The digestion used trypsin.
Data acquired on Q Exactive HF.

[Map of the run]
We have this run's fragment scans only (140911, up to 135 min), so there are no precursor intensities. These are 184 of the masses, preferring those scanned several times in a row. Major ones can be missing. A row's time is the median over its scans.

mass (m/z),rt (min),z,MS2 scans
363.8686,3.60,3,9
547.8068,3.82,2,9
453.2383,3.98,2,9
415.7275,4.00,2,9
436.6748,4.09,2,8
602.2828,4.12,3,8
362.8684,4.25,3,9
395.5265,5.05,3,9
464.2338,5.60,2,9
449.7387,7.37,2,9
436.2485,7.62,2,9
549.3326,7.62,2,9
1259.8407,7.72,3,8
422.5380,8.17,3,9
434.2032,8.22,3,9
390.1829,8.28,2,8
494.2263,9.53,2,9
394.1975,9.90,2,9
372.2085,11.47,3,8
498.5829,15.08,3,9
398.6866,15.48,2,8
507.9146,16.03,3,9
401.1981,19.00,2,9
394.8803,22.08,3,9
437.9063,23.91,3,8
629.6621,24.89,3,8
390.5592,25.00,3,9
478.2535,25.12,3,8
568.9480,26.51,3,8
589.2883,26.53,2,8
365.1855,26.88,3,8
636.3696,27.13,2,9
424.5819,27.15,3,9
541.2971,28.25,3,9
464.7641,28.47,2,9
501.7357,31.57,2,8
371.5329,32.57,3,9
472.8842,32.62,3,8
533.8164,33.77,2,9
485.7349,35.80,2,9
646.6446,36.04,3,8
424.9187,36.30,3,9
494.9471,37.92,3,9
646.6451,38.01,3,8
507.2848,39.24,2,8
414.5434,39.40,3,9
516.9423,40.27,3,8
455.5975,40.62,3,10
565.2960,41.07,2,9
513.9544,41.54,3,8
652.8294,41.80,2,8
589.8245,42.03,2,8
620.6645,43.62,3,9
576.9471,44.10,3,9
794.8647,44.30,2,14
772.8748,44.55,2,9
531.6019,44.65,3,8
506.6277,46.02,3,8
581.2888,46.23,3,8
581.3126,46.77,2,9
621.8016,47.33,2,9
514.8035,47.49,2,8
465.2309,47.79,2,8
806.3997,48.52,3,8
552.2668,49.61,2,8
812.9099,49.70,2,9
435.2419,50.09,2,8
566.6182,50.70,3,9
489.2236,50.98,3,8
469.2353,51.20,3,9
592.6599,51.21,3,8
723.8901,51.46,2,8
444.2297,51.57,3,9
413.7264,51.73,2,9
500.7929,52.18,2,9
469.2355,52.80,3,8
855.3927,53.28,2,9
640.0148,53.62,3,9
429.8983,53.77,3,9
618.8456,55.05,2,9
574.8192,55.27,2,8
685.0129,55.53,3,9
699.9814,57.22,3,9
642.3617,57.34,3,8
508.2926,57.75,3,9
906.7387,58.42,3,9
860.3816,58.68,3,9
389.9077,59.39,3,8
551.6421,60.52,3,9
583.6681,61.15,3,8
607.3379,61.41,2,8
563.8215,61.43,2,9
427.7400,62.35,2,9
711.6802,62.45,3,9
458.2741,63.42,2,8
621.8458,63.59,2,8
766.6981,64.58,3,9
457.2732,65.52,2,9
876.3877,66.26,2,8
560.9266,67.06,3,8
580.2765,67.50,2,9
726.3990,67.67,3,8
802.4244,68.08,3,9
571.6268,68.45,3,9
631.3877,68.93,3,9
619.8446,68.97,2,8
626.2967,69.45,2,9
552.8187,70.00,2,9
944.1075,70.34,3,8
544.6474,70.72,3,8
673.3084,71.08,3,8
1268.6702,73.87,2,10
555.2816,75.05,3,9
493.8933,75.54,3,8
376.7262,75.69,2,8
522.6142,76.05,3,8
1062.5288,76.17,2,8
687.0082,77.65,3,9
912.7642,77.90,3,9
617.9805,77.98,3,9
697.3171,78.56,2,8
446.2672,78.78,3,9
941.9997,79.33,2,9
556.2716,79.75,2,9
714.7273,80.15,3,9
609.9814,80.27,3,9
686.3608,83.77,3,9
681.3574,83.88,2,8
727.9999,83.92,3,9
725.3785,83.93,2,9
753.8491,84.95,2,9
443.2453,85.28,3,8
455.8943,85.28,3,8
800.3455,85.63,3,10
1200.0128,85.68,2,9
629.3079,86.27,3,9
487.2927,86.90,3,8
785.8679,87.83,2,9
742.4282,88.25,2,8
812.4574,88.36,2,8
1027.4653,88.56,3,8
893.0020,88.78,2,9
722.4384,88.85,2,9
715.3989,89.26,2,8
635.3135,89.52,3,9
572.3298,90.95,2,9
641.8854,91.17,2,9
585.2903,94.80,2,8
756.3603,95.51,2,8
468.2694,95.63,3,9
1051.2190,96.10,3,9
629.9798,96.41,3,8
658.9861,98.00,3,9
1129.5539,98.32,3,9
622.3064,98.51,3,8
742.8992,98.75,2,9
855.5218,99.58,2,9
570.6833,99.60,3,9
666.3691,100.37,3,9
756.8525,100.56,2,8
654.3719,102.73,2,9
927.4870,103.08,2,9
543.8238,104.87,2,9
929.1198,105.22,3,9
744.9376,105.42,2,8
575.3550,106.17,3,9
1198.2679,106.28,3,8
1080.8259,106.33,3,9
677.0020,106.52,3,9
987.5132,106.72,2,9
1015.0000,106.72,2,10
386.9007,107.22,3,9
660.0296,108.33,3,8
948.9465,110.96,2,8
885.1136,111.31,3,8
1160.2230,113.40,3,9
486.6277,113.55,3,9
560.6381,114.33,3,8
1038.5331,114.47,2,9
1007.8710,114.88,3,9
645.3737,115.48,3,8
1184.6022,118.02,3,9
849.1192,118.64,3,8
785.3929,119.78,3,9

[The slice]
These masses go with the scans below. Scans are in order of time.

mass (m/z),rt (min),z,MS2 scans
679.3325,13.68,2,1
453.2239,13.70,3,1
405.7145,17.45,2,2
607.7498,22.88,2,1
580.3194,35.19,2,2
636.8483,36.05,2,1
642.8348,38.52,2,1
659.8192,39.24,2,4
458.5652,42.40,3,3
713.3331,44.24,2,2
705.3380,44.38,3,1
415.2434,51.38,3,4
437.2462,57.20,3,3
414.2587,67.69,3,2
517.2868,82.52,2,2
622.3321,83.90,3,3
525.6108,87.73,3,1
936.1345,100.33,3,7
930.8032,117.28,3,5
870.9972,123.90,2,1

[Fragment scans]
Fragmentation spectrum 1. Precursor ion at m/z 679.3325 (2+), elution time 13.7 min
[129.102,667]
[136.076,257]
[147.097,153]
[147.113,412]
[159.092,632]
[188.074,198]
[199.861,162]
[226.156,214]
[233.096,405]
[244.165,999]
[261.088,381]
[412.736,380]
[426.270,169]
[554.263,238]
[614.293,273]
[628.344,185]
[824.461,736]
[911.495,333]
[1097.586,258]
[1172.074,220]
Ranking:
- MEWSPVHKSEK (almost certain, 99%)
Annotation: {"y1-H2O": 129.10, "y1": 147.11, "imm(W)": 159.09, "a2": 233.10, "b2": 261.09, "y7++": 412.74, "y5": 628.34, "y7": 824.46, "y8": 911.50, "y9": 1097.59}

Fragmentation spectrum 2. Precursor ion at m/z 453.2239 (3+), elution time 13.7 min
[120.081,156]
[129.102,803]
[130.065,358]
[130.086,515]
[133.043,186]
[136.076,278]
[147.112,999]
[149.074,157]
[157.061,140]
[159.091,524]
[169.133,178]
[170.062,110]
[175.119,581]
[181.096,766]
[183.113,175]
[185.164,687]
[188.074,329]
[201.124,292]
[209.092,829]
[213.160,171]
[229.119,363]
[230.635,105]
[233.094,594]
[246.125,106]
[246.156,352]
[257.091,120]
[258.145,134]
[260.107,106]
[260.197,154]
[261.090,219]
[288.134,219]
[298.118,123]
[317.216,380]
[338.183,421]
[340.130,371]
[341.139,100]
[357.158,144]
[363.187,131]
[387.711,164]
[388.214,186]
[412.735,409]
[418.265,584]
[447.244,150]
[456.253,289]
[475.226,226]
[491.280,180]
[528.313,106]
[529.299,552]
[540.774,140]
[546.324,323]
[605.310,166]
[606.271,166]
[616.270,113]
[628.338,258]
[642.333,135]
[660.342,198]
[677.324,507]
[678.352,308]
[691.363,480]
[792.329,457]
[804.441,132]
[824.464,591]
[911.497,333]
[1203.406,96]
Same neutral mass as scan 1, in a different charge state and at about the same time. The peaks in common include scan 1's b2, y1, y5, y7, y7++ and y8.
Ranking:
- MEWSPVHKSEK (almost certain, 99%)
Annotation: {"y1-H2O": 129.10, "y1-NH3": 130.09, "y1": 147.11, "imm(W)": 159.09, "a2": 233.09, "y2-H2O": 258.15, "b2": 261.09, "y3": 363.19, "y7++": 412.74, "y8-H2O++": 447.24, "y8++": 456.25, "y4": 491.28, "y9-NH3++": 540.77, "b10++": 606.27, "y5": 628.34, "internal PVHKSE": 678.35, "y7": 824.46, "y8": 911.50}

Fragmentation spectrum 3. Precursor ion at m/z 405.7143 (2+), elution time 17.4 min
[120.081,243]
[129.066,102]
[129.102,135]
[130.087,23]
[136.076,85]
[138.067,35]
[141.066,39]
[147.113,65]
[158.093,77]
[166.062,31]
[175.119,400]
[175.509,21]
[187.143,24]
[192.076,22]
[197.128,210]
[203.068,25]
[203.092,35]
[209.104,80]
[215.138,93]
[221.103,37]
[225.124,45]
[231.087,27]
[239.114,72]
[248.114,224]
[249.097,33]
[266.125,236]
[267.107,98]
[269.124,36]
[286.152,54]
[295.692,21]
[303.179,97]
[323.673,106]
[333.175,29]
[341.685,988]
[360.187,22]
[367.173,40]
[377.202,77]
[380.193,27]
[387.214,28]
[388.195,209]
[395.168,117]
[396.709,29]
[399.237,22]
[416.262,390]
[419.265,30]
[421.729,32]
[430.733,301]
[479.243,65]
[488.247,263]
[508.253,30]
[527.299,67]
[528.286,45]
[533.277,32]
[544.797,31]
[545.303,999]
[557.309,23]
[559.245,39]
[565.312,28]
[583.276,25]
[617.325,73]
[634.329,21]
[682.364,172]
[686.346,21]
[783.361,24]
Ranking:
- GAHEIQR (almost certain, 99%)
Annotation: {"b2": 129.07, "y1-NH3": 158.09, "y1": 175.12, "internal AH": 209.10, "internal HE-CO": 239.11, "b3-H2O": 248.11, "internal HE-H2O": 249.10, "b3": 266.13, "internal HE": 267.11, "y2-NH3": 286.15, "y2": 303.18, "y5-NH3++": 333.18, "y5++": 341.69, "a4": 367.17, "y6++": 377.20, "internal HEI": 380.19, "b4": 395.17, "precursor-H2O++": 396.71, "y3-NH3": 399.24, "y3": 416.26, "b5": 508.25, "y4-H2O": 527.30, "y4": 545.30, "y5": 682.36}

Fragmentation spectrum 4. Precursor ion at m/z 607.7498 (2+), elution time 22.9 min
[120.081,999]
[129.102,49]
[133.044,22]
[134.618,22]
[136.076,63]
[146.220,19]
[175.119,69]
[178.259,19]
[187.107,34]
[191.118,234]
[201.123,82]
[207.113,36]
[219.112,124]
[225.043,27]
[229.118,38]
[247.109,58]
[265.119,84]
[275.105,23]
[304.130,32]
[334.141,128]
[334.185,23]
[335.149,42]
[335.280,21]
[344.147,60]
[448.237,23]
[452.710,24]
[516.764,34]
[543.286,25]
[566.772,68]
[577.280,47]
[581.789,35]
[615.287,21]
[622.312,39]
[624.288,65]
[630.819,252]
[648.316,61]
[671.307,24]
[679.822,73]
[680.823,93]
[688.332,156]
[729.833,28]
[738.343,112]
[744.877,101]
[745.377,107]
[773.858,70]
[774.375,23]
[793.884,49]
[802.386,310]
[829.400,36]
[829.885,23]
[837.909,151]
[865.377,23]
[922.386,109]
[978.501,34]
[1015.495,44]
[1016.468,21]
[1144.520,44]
Ranking:
- EYGGC[Carbamidomethyl]AEIC[Carbamidomethyl]R (highly likely, 90%)
Annotation: {"imm(C(cam))": 133.04, "imm(Y)": 136.08, "y1": 175.12, "a2": 265.12, "b2-H2O": 275.11, "y2": 335.15, "y3": 448.24, "y4": 577.28, "y5": 648.32, "y7": 865.38, "y8": 922.39}

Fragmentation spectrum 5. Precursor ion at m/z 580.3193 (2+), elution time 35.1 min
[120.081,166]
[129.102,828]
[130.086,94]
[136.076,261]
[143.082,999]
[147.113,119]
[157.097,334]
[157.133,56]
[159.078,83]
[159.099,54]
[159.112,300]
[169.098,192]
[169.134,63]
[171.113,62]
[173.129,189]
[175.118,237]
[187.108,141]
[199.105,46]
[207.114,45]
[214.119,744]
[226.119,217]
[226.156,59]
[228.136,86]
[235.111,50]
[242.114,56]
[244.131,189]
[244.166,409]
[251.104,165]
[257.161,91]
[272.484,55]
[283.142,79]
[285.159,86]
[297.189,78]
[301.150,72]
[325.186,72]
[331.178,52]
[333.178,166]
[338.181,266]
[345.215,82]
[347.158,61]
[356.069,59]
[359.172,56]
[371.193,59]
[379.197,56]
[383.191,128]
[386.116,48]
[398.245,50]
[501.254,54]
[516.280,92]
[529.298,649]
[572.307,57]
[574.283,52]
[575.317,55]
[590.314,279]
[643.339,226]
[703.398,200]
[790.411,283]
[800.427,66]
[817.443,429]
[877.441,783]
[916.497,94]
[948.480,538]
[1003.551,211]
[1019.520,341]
Ranking:
- GVSVNISSATPK (almost certain, 99%)
Annotation: {"a2": 129.10, "y1-NH3": 130.09, "y1": 147.11, "b2": 157.10, "b3-H2O": 226.12, "y2-H2O": 226.16, "b3": 244.13, "y2": 244.17, "internal SVN-H2O": 283.14, "internal SVN": 301.15, "b4-H2O": 325.19, "y3": 345.22, "internal SSAT": 347.16, "y4-H2O": 398.25, "y6-H2O": 572.31, "y6": 590.31, "y7": 703.40, "y8-NH3": 800.43, "y8": 817.44, "y9": 916.50, "y10": 1003.55}

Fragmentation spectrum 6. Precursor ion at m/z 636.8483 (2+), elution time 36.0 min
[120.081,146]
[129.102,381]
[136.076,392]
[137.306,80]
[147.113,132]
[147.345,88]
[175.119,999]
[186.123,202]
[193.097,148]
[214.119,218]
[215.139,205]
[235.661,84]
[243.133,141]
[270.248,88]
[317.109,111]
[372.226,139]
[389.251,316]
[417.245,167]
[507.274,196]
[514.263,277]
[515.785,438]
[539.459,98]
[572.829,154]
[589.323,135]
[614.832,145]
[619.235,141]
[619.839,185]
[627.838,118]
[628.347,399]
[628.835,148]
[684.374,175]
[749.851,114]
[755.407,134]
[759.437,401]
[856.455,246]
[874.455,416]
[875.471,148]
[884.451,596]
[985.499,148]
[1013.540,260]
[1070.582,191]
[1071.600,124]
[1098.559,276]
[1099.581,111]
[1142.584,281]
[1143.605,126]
Ranking:
- IERDGIAETLR (almost certain, 99%)
Annotation: {"y1": 175.12, "a2": 215.14, "b2": 243.13, "y3-NH3": 372.23, "y3": 389.25, "y9-NH3++": 507.27, "b4": 514.26, "y9++": 515.79, "y5": 589.32, "precursor-H2O++": 627.84, "precursor-NH3++": 628.35, "b6": 684.37, "b7": 755.41, "y7": 759.44, "y8-H2O": 856.46, "y8": 874.46, "b8": 884.45, "b9": 985.50, "y9-NH3": 1013.54, "y10-NH3": 1142.58}

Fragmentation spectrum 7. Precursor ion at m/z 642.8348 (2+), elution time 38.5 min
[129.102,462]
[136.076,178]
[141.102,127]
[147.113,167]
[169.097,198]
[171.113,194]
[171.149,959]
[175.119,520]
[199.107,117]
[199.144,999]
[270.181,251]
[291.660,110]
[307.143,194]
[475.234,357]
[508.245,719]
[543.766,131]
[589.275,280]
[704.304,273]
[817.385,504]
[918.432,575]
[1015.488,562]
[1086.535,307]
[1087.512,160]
Ranking:
- VVAPTLDNPAC[Carbamidomethyl]K (almost certain, 99%)
Annotation: {"y1-H2O": 129.10, "internal AP-CO": 141.10, "y1": 147.11, "internal AP": 169.10, "internal VA": 171.11, "a2": 171.15, "internal PT": 199.11, "b2": 199.14, "b3": 270.18, "y2": 307.14, "y4": 475.23, "y9++": 508.25, "y10++": 543.77, "y5": 589.28, "y6": 704.30, "y7": 817.39, "y8": 918.43, "y9": 1015.49, "y10": 1086.54}

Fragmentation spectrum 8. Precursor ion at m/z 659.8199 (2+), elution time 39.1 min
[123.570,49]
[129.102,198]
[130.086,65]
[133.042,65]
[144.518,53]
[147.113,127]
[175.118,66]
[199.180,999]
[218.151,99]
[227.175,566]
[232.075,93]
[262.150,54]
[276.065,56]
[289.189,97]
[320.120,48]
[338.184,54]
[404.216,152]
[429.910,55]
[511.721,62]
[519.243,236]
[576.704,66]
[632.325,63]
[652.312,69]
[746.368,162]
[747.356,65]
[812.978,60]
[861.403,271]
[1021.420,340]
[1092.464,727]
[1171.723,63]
Ranking:
- ILAC[Carbamidomethyl]DNLDDAAK (almost certain, 99%)
Annotation: {"y1-H2O": 129.10, "y1-NH3": 130.09, "imm(C(cam))": 133.04, "y1": 147.11, "a2": 199.18, "y2": 218.15, "b2": 227.18, "internal AC[Carbamidomethyl]": 232.08, "internal C[Carbamidomethyl]D": 276.07, "y3": 289.19, "y4": 404.22, "y5": 519.24, "y6": 632.33, "y7": 746.37, "y8": 861.40, "y9": 1021.42, "y10": 1092.46}

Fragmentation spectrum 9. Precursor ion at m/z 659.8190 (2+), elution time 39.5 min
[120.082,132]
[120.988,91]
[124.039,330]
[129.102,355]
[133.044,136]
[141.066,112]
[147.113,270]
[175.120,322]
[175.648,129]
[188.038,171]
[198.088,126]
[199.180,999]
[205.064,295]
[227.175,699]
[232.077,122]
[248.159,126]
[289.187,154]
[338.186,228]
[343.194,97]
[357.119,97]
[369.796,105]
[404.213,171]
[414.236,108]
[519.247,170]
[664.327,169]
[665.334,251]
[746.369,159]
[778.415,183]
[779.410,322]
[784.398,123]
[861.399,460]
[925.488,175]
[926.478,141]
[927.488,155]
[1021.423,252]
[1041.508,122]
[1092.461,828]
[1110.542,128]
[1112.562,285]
Same precursor as scan 8 and at about the same time. Shared peaks include scan 8's b2, y1, y3, y4, y7, y8, y9 and y10.
Ranking:
- ILAC[Carbamidomethyl]DNLDDAAK (almost certain, 99%)
Annotation: {"y1-H2O": 129.10, "imm(C(cam))": 133.04, "y1": 147.11, "a2": 199.18, "b2": 227.18, "y3": 289.19, "y4": 404.21, "y7": 746.37, "y8": 861.40, "y9": 1021.42, "y10": 1092.46}

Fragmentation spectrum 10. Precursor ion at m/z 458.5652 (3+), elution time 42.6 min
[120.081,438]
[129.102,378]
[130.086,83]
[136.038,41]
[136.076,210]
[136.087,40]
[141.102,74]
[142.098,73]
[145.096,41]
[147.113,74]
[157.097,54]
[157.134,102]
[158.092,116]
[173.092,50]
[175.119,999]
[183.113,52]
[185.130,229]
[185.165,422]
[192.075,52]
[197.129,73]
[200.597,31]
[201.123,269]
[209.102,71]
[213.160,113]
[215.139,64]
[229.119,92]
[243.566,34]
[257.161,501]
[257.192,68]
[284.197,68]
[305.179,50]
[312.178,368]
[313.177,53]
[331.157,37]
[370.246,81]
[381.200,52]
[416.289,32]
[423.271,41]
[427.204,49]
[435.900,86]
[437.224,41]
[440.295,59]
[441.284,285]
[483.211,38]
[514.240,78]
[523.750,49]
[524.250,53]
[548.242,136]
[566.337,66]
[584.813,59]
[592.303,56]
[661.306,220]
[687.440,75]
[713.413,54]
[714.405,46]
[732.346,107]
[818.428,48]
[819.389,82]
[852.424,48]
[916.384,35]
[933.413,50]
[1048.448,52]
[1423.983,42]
Ranking:
- IVLDNSAFSDHR (almost certain, 99%)
Annotation: {"imm(F)": 120.08, "y1-NH3": 158.09, "y1": 175.12, "a2": 185.17, "internal LD-CO": 201.12, "b2": 213.16, "internal LD": 229.12, "y2": 312.18, "y5++": 331.16, "y3": 427.20, "y4": 514.24, "y5": 661.31, "y6": 732.35, "y8-NH3": 916.38, "y8": 933.41, "y9": 1048.45}

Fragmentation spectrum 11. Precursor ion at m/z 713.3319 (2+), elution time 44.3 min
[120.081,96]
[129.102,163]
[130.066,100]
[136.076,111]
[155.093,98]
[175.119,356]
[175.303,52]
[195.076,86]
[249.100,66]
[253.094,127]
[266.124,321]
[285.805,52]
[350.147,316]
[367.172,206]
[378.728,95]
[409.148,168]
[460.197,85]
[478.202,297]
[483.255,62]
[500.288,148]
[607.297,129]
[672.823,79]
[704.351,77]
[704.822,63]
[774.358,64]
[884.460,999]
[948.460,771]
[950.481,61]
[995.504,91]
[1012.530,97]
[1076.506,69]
Ranking:
- PDHQPM[Oxidation]GFPLDR (more likely than not, 80%)
- PDHQP[Oxidation]MGFPLDR (less likely, 10%)
Annotation, taking the likeliest candidate: {"imm(F)": 120.08, "y1": 175.12, "b2-H2O": 195.08, "internal DH": 253.09, "internal HQ": 266.12, "b3": 350.15, "b4-H2O": 460.20, "b4": 478.20, "y4-NH3": 483.26, "y4": 500.29, "y10++": 607.30, "precursor-NH3++": 704.82, "y8-CH4SO": 884.46, "y8": 948.46, "y9": 1076.51}

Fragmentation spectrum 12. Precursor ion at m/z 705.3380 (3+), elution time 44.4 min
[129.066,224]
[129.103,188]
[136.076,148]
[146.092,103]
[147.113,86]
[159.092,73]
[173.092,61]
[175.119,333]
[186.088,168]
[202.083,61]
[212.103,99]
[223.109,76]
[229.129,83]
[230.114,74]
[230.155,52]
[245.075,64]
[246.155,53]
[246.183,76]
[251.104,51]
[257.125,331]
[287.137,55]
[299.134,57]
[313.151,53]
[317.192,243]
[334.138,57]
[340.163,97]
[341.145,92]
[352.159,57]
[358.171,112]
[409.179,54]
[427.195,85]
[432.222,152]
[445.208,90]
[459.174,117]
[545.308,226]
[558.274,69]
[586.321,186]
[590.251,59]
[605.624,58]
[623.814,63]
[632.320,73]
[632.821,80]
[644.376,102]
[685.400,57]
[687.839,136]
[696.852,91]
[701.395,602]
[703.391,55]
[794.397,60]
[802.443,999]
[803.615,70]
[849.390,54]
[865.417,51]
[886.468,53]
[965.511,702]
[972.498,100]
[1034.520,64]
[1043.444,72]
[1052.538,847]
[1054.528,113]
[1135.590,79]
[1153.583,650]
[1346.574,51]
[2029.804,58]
Ranking: unknown

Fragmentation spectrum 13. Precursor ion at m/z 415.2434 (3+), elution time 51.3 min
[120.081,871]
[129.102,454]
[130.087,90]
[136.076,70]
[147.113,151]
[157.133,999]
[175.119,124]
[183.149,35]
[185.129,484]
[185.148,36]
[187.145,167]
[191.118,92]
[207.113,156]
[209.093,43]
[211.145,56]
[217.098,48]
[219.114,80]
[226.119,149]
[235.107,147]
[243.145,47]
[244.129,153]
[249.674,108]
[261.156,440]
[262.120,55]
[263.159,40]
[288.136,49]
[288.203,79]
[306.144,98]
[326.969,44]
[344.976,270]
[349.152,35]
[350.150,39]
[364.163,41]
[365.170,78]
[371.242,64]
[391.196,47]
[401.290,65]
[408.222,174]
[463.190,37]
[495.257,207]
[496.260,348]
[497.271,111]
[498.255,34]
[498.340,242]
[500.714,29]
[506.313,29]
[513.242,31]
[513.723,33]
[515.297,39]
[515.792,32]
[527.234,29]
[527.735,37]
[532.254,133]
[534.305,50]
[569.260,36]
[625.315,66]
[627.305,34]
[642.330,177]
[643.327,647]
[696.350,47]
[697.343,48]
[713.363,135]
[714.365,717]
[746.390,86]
Ranking:
- TIRYPDPLIR (highly likely, 90%)
Annotation: {"imm(Y)": 136.08, "y1": 175.12, "a2": 187.15, "y4++": 249.67, "y2": 288.20, "b3": 371.24, "y3": 401.29, "y4": 498.34, "a4": 506.31, "y8++": 515.30, "b4": 534.31, "b6": 746.39}

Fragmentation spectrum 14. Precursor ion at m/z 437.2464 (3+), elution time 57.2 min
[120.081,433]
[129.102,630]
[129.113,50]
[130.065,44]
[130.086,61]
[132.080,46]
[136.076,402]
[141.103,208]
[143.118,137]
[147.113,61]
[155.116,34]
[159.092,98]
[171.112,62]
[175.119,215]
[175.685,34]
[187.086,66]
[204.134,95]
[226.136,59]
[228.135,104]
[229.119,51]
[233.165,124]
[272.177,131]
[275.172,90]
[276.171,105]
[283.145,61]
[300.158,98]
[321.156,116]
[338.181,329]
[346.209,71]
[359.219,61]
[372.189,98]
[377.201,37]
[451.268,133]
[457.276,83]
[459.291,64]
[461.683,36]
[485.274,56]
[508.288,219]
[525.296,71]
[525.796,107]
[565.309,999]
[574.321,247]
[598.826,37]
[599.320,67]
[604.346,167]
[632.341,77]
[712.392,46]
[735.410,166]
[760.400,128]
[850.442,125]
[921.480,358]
Ranking:
- IFKADGLGGLYR (almost certain, 99%)
Annotation: {"imm(F)": 120.08, "imm(R)": 129.11, "imm(Y)": 136.08, "internal GL-CO": 143.12, "internal GL": 171.11, "y1": 175.12, "y3++": 226.14, "internal GLG": 228.14, "a2": 233.17, "internal FK": 276.17, "y2-NH3": 321.16, "y2": 338.18, "internal KADG": 372.19, "y3": 451.27, "y4": 508.29, "y10++": 525.30, "y5": 565.31, "y11++": 598.83, "a6": 604.35, "b6": 632.34, "y7": 735.41, "y8": 850.44, "y9": 921.48}

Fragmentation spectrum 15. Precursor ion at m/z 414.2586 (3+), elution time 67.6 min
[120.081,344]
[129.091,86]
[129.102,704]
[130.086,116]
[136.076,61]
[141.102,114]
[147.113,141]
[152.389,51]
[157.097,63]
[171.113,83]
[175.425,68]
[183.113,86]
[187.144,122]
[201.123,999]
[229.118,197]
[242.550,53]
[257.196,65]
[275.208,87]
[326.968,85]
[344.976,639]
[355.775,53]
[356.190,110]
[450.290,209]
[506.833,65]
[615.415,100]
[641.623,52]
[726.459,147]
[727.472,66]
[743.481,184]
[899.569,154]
Ranking:
- DLIGVQNLIKK (highly likely, 95%)
Annotation: {"y1-H2O": 129.10, "y1-NH3": 130.09, "y1": 147.11, "internal GV": 157.10, "internal IG": 171.11, "a2": 201.12, "b2": 229.12, "y2-H2O": 257.20, "y2": 275.21, "internal QNL": 356.19, "y8++": 450.29, "y9++": 506.83, "y5": 615.42, "y6-NH3": 726.46, "y6": 743.48, "y8": 899.57}

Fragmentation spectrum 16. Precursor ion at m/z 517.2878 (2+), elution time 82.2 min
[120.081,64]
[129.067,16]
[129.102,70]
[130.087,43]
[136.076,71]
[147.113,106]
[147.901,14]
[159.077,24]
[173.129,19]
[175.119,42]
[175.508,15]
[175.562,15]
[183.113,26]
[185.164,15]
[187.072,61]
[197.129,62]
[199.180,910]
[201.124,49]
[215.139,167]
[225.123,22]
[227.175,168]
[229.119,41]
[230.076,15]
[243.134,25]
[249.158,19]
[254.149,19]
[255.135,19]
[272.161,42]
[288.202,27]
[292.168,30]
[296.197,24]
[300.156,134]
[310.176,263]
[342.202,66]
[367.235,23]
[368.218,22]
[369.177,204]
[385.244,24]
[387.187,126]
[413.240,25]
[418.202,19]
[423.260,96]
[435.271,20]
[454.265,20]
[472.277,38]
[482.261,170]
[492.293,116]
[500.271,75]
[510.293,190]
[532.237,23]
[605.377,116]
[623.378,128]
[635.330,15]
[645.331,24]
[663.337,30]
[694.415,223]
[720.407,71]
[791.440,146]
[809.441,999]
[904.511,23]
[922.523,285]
Ranking:
- ELADLGFIR (highly likely, 90%)
Annotation: {"imm(F)": 120.08, "y1": 175.12, "a2": 215.14, "b2-H2O": 225.12, "b2": 243.13, "y2": 288.20, "y3": 435.27, "y4": 492.29, "y5": 605.38, "y6": 720.41, "y7": 791.44}

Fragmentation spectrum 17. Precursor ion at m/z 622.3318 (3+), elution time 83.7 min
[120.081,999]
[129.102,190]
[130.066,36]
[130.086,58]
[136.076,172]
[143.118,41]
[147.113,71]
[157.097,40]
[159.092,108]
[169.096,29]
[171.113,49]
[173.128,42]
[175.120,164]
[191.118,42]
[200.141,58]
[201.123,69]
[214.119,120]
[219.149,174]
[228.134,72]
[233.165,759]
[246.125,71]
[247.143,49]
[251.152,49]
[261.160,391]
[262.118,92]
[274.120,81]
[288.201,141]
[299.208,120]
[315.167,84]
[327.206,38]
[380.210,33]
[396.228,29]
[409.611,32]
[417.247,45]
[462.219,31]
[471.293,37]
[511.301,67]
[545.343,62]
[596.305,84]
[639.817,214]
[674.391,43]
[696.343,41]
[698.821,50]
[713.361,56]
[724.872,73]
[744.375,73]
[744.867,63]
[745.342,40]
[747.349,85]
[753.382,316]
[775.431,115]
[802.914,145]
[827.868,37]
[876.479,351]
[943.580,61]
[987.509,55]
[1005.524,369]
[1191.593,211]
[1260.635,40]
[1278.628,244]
Ranking:
- LFVGGLSWETTEKELR (almost certain, 99%)
Annotation: {"imm(F)": 120.08, "internal VG-CO": 129.10, "internal GL-CO": 143.12, "internal VG": 157.10, "imm(W)": 159.09, "internal GL": 171.11, "internal LS-CO": 173.13, "y1": 175.12, "internal LS": 201.12, "internal VGG": 214.12, "internal FV-CO": 219.15, "internal GGL": 228.13, "a2": 233.17, "internal SW-CO": 246.13, "internal FV": 247.14, "b2": 261.16, "internal SW": 274.12, "y2": 288.20, "internal GGLS": 315.17, "b4": 417.25, "y4": 545.34, "y9++": 596.31, "y10++": 639.82, "b7": 674.39, "b13++": 724.87, "y13-H2O++": 744.38, "y13-NH3++": 744.87, "y13++": 753.38, "y6": 775.43, "y14++": 802.91, "y7": 876.48, "y8-H2O": 987.51, "y8": 1005.52, "b11": 1191.59, "y10-H2O": 1260.64, "y10": 1278.63}

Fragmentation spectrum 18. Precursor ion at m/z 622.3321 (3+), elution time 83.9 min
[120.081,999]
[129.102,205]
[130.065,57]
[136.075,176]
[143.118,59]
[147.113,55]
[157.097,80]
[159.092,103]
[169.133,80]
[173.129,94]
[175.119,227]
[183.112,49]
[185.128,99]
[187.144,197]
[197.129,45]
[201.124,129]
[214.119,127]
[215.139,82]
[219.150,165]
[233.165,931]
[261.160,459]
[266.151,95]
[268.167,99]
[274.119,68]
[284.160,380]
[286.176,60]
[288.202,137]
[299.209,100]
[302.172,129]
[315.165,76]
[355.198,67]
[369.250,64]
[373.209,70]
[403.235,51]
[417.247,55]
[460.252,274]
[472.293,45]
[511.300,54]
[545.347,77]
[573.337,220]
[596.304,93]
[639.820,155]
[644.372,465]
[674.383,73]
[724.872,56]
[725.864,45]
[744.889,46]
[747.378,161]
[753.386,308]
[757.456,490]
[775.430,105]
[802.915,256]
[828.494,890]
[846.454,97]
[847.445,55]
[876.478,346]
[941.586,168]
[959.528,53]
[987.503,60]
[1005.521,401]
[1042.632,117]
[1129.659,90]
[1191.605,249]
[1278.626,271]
The same precursor as scan 17 and at about the same time. Recurring here: scan 17's y6, y7, y8, y9++, y10, y10++, y13++ and y14++.
Ranking:
- LFVGGLSWETTEKELR (almost certain, 99%)
Annotation: {"imm(F)": 120.08, "internal VG-CO": 129.10, "internal VG": 157.10, "imm(W)": 159.09, "y1": 175.12, "internal VGG": 214.12, "a2": 233.17, "b2": 261.16, "internal SW": 274.12, "y2": 288.20, "internal GGLS": 315.17, "b4": 417.25, "y9++": 596.30, "y10++": 639.82, "b7": 674.38, "b13++": 724.87, "y13++": 753.39, "y6": 775.43, "y14++": 802.92, "y7": 876.48, "y8-H2O": 987.50, "y8": 1005.52, "b11": 1191.61, "y10": 1278.63}
Probably mixed in: LSTIALALGVER, 2+, precursor 621.87. Ions: b2 201.12, b3 302.17, y4 460.25, y5 573.34, y6 644.37, y7 757.46, y8 828.49, y10 1042.63, y11 1129.66

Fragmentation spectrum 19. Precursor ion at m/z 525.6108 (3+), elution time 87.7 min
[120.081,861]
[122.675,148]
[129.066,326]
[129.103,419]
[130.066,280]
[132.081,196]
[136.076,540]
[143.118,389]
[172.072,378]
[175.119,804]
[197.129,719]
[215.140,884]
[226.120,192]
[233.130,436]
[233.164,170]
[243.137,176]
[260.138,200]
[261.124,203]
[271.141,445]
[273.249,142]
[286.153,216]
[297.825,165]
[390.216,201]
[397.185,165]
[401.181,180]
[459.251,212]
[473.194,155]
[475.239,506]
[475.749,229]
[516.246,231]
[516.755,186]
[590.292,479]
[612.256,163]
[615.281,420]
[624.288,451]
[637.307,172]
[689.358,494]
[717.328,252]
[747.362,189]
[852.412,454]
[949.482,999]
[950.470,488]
Ranking:
- EINGVLPYVMFHR (almost certain, 99%)
Annotation: {"imm(F)": 120.08, "imm(Y)": 136.08, "internal NG": 172.07, "y1": 175.12, "a2": 215.14, "internal PY-CO": 233.13, "b2": 243.14, "internal PY": 261.12, "internal NGV": 271.14, "y3": 459.25, "y7++": 475.24, "y4": 590.29, "y5": 689.36, "y6": 852.41, "y7": 949.48}

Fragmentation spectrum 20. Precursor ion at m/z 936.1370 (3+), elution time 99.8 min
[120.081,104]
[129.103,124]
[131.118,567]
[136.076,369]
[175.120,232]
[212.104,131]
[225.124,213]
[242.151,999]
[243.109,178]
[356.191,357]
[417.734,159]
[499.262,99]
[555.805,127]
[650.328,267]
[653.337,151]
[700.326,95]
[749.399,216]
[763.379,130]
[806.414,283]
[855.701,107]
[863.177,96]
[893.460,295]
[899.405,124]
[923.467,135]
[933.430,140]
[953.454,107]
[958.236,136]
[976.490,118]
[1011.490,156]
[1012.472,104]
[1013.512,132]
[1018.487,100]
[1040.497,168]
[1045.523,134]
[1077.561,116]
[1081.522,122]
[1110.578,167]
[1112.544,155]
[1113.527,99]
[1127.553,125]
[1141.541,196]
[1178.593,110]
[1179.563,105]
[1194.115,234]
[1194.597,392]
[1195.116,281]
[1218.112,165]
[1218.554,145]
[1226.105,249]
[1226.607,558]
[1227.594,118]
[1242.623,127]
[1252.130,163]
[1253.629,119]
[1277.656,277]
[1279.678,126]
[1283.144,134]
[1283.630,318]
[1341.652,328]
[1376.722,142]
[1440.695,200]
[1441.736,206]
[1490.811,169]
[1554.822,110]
Ranking:
- LQNPTYGDLNHLVSLTM[Oxidation]SGVTTC[Carbamidomethyl]LR (almost certain, 99%)
Annotation: {"imm(Y)": 136.08, "y1": 175.12, "b2-NH3": 225.12, "b2": 242.15, "b3": 356.19, "y5": 650.33, "b6-NH3": 700.33, "y6": 749.40, "y7": 806.41, "y8": 893.46, "y9-CH4SO": 976.49, "y9": 1040.50, "y19++": 1045.52, "y10": 1141.54, "y22-CH4SO++": 1194.12, "y22++": 1226.11, "y22++ isotope": 1226.61, "y12-CH4SO": 1277.66, "y23++": 1283.14, "y12": 1341.65, "y13-CH4SO": 1376.72, "y13": 1440.70}

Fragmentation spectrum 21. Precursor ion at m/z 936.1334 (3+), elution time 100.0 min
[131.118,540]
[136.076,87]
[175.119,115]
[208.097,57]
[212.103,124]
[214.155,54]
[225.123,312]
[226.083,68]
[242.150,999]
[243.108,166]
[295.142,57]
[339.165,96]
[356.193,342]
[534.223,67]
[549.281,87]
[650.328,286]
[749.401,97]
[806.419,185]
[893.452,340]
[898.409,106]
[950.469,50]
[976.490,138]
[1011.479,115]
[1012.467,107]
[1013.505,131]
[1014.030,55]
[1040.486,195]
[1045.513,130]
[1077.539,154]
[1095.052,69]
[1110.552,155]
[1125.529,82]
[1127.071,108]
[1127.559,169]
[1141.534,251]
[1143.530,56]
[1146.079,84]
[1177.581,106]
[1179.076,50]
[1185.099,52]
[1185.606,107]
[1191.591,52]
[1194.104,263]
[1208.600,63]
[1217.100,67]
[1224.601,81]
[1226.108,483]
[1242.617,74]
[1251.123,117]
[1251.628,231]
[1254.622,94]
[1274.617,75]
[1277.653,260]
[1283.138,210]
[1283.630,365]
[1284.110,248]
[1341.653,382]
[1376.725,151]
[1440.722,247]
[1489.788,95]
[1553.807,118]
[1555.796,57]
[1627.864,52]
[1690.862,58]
The same precursor as scan 20 and at about the same time. Recurring here: that scan's y8, y9, y10, y12, y13, y19++, y22++ and y23++.
Ranking:
- LQNPTYGDLNHLVSLTM[Oxidation]SGVTTC[Carbamidomethyl]LR (almost certain, 99%)
Annotation: {"imm(Y)": 136.08, "y1": 175.12, "internal NP": 212.10, "a2": 214.16, "b2-NH3": 225.12, "b2": 242.15, "internal QN": 243.11, "b3-NH3": 339.17, "b3": 356.19, "internal PTYGD": 534.22, "y4": 549.28, "y5": 650.33, "y6": 749.40, "y7": 806.42, "y8": 893.45, "y9-CH4SO": 976.49, "y9": 1040.49, "y19++": 1045.51, "y10-CH4SO": 1077.54, "y10": 1141.53, "y21++": 1177.58, "y22-CH4SO++": 1194.10, "y22-H2O++": 1217.10, "y22++": 1226.11, "y23-CH4SO++": 1251.12, "y23-CH4SO++ isotope": 1251.63, "y11": 1254.62, "y23-NH3++": 1274.62, "y12-CH4SO": 1277.65, "y23++": 1283.14, "y23++ isotope": 1283.63, "y12": 1341.65, "y13-CH4SO": 1376.73, "y13": 1440.72, "y14": 1553.81, "y15": 1690.86}

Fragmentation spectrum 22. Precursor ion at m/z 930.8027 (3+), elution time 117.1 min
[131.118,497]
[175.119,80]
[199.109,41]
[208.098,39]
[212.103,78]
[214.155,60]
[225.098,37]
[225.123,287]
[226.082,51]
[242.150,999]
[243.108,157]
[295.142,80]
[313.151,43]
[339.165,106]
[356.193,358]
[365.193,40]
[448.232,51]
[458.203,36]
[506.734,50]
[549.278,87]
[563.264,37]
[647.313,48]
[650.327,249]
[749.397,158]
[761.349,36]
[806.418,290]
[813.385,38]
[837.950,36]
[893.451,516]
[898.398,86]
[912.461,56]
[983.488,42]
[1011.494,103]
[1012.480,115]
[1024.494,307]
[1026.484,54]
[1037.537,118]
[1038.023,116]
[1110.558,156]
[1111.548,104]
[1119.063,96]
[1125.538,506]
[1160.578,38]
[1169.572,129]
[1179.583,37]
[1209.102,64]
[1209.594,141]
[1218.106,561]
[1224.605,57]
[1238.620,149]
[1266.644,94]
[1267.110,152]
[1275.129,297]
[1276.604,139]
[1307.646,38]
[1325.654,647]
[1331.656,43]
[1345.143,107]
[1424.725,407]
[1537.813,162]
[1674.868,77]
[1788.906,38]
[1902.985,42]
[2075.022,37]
Compared with scan 21, the neutral mass is about 15.99 Da lighter. The peaks in common include scan 21's b2, b3, y1, y4, y5, y6, y7 and y8. Moved by the same mass: that scan's y9 to 1024.49, y10 to 1125.54, y11 to 1238.62, y12 to 1325.65, y13 to 1424.73.
Ranking:
- LQNPTYGDLNHLVSLTMSGVTTC[Carbamidomethyl]LR (almost certain, 99%)
Annotation: {"y1": 175.12, "internal PT": 199.11, "internal NP": 212.10, "a2": 214.16, "b2-NH3": 225.12, "b2": 242.15, "internal QN": 243.11, "internal NPT-H2O": 295.14, "internal NPT": 313.15, "b3-NH3": 339.17, "b3": 356.19, "internal LNH": 365.19, "y3": 448.23, "y4": 549.28, "y5": 650.33, "y6": 749.40, "y7": 806.42, "y8": 893.45, "y9": 1024.49, "y20++": 1119.06, "y10": 1125.54, "y21-H2O++": 1160.58, "y21++": 1169.57, "y22-H2O++": 1209.10, "y22-NH3++": 1209.59, "y22++": 1218.11, "y11": 1238.62, "y23++": 1275.13, "y12-H2O": 1307.65, "y12": 1325.65, "y13": 1424.73, "y14": 1537.81, "y15": 1674.87, "y16": 1788.91}

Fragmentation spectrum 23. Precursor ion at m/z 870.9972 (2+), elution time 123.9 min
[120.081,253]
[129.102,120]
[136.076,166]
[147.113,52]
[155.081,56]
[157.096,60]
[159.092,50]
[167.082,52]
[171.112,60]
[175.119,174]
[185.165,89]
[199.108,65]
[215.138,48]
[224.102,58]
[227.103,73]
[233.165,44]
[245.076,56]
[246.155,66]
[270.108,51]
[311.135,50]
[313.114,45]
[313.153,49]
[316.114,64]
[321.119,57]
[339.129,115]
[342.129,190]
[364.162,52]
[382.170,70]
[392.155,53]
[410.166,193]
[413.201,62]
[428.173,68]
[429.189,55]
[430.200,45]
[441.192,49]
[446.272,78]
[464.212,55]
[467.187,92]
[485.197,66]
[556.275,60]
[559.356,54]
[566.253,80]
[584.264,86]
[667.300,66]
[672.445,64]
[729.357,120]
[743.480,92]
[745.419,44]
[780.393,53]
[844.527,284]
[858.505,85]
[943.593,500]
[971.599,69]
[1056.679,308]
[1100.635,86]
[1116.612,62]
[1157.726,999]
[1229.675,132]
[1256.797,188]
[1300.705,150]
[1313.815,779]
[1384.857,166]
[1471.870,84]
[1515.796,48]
Ranking:
- DGPSAGITIVTALVSLAR (more likely than not, 70%)
- DGPSAGITVITALVSLAR (less likely, 20%)
Annotation, taking the likeliest candidate: {"y1": 175.12, "y2": 246.16, "b3": 270.11, "internal GPSA": 313.15, "b4-H2O": 339.13, "b5-H2O": 410.17, "b5": 428.17, "y4": 446.27, "b6-H2O": 467.19, "b6": 485.20, "y12": 1256.80, "y13": 1313.82, "y14": 1384.86, "y15": 1471.87}

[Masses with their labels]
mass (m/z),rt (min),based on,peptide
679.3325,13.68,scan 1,MEWSPVHKSEK
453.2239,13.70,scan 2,MEWSPVHKSEK
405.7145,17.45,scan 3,GAHEIQR
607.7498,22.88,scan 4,EYGGC[Carbamidomethyl]AEIC[Carbamidomethyl]R
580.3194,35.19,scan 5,GVSVNISSATPK
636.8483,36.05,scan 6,IERDGIAETLR
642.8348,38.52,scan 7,VVAPTLDNPAC[Carbamidomethyl]K
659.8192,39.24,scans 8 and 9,ILAC[Carbamidomethyl]DNLDDAAK
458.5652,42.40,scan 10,IVLDNSAFSDHR
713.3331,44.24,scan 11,PDHQPM[Oxidation]GFPLDR (site uncertain)
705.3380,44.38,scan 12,unlabelled
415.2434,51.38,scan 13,TIRYPDPLIR
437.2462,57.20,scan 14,IFKADGLGGLYR
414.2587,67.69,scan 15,DLIGVQNLIKK
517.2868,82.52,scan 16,ELADLGFIR
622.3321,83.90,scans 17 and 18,LFVGGLSWETTEKELR
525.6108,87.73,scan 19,EINGVLPYVMFHR
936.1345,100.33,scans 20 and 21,LQNPTYGDLNHLVSLTM[Oxidation]SGVTTC[Carbamidomethyl]LR
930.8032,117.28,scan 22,LQNPTYGDLNHLVSLTMSGVTTC[Carbamidomethyl]LR
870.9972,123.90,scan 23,DGPSAGITIVTALVSLAR (uncertain)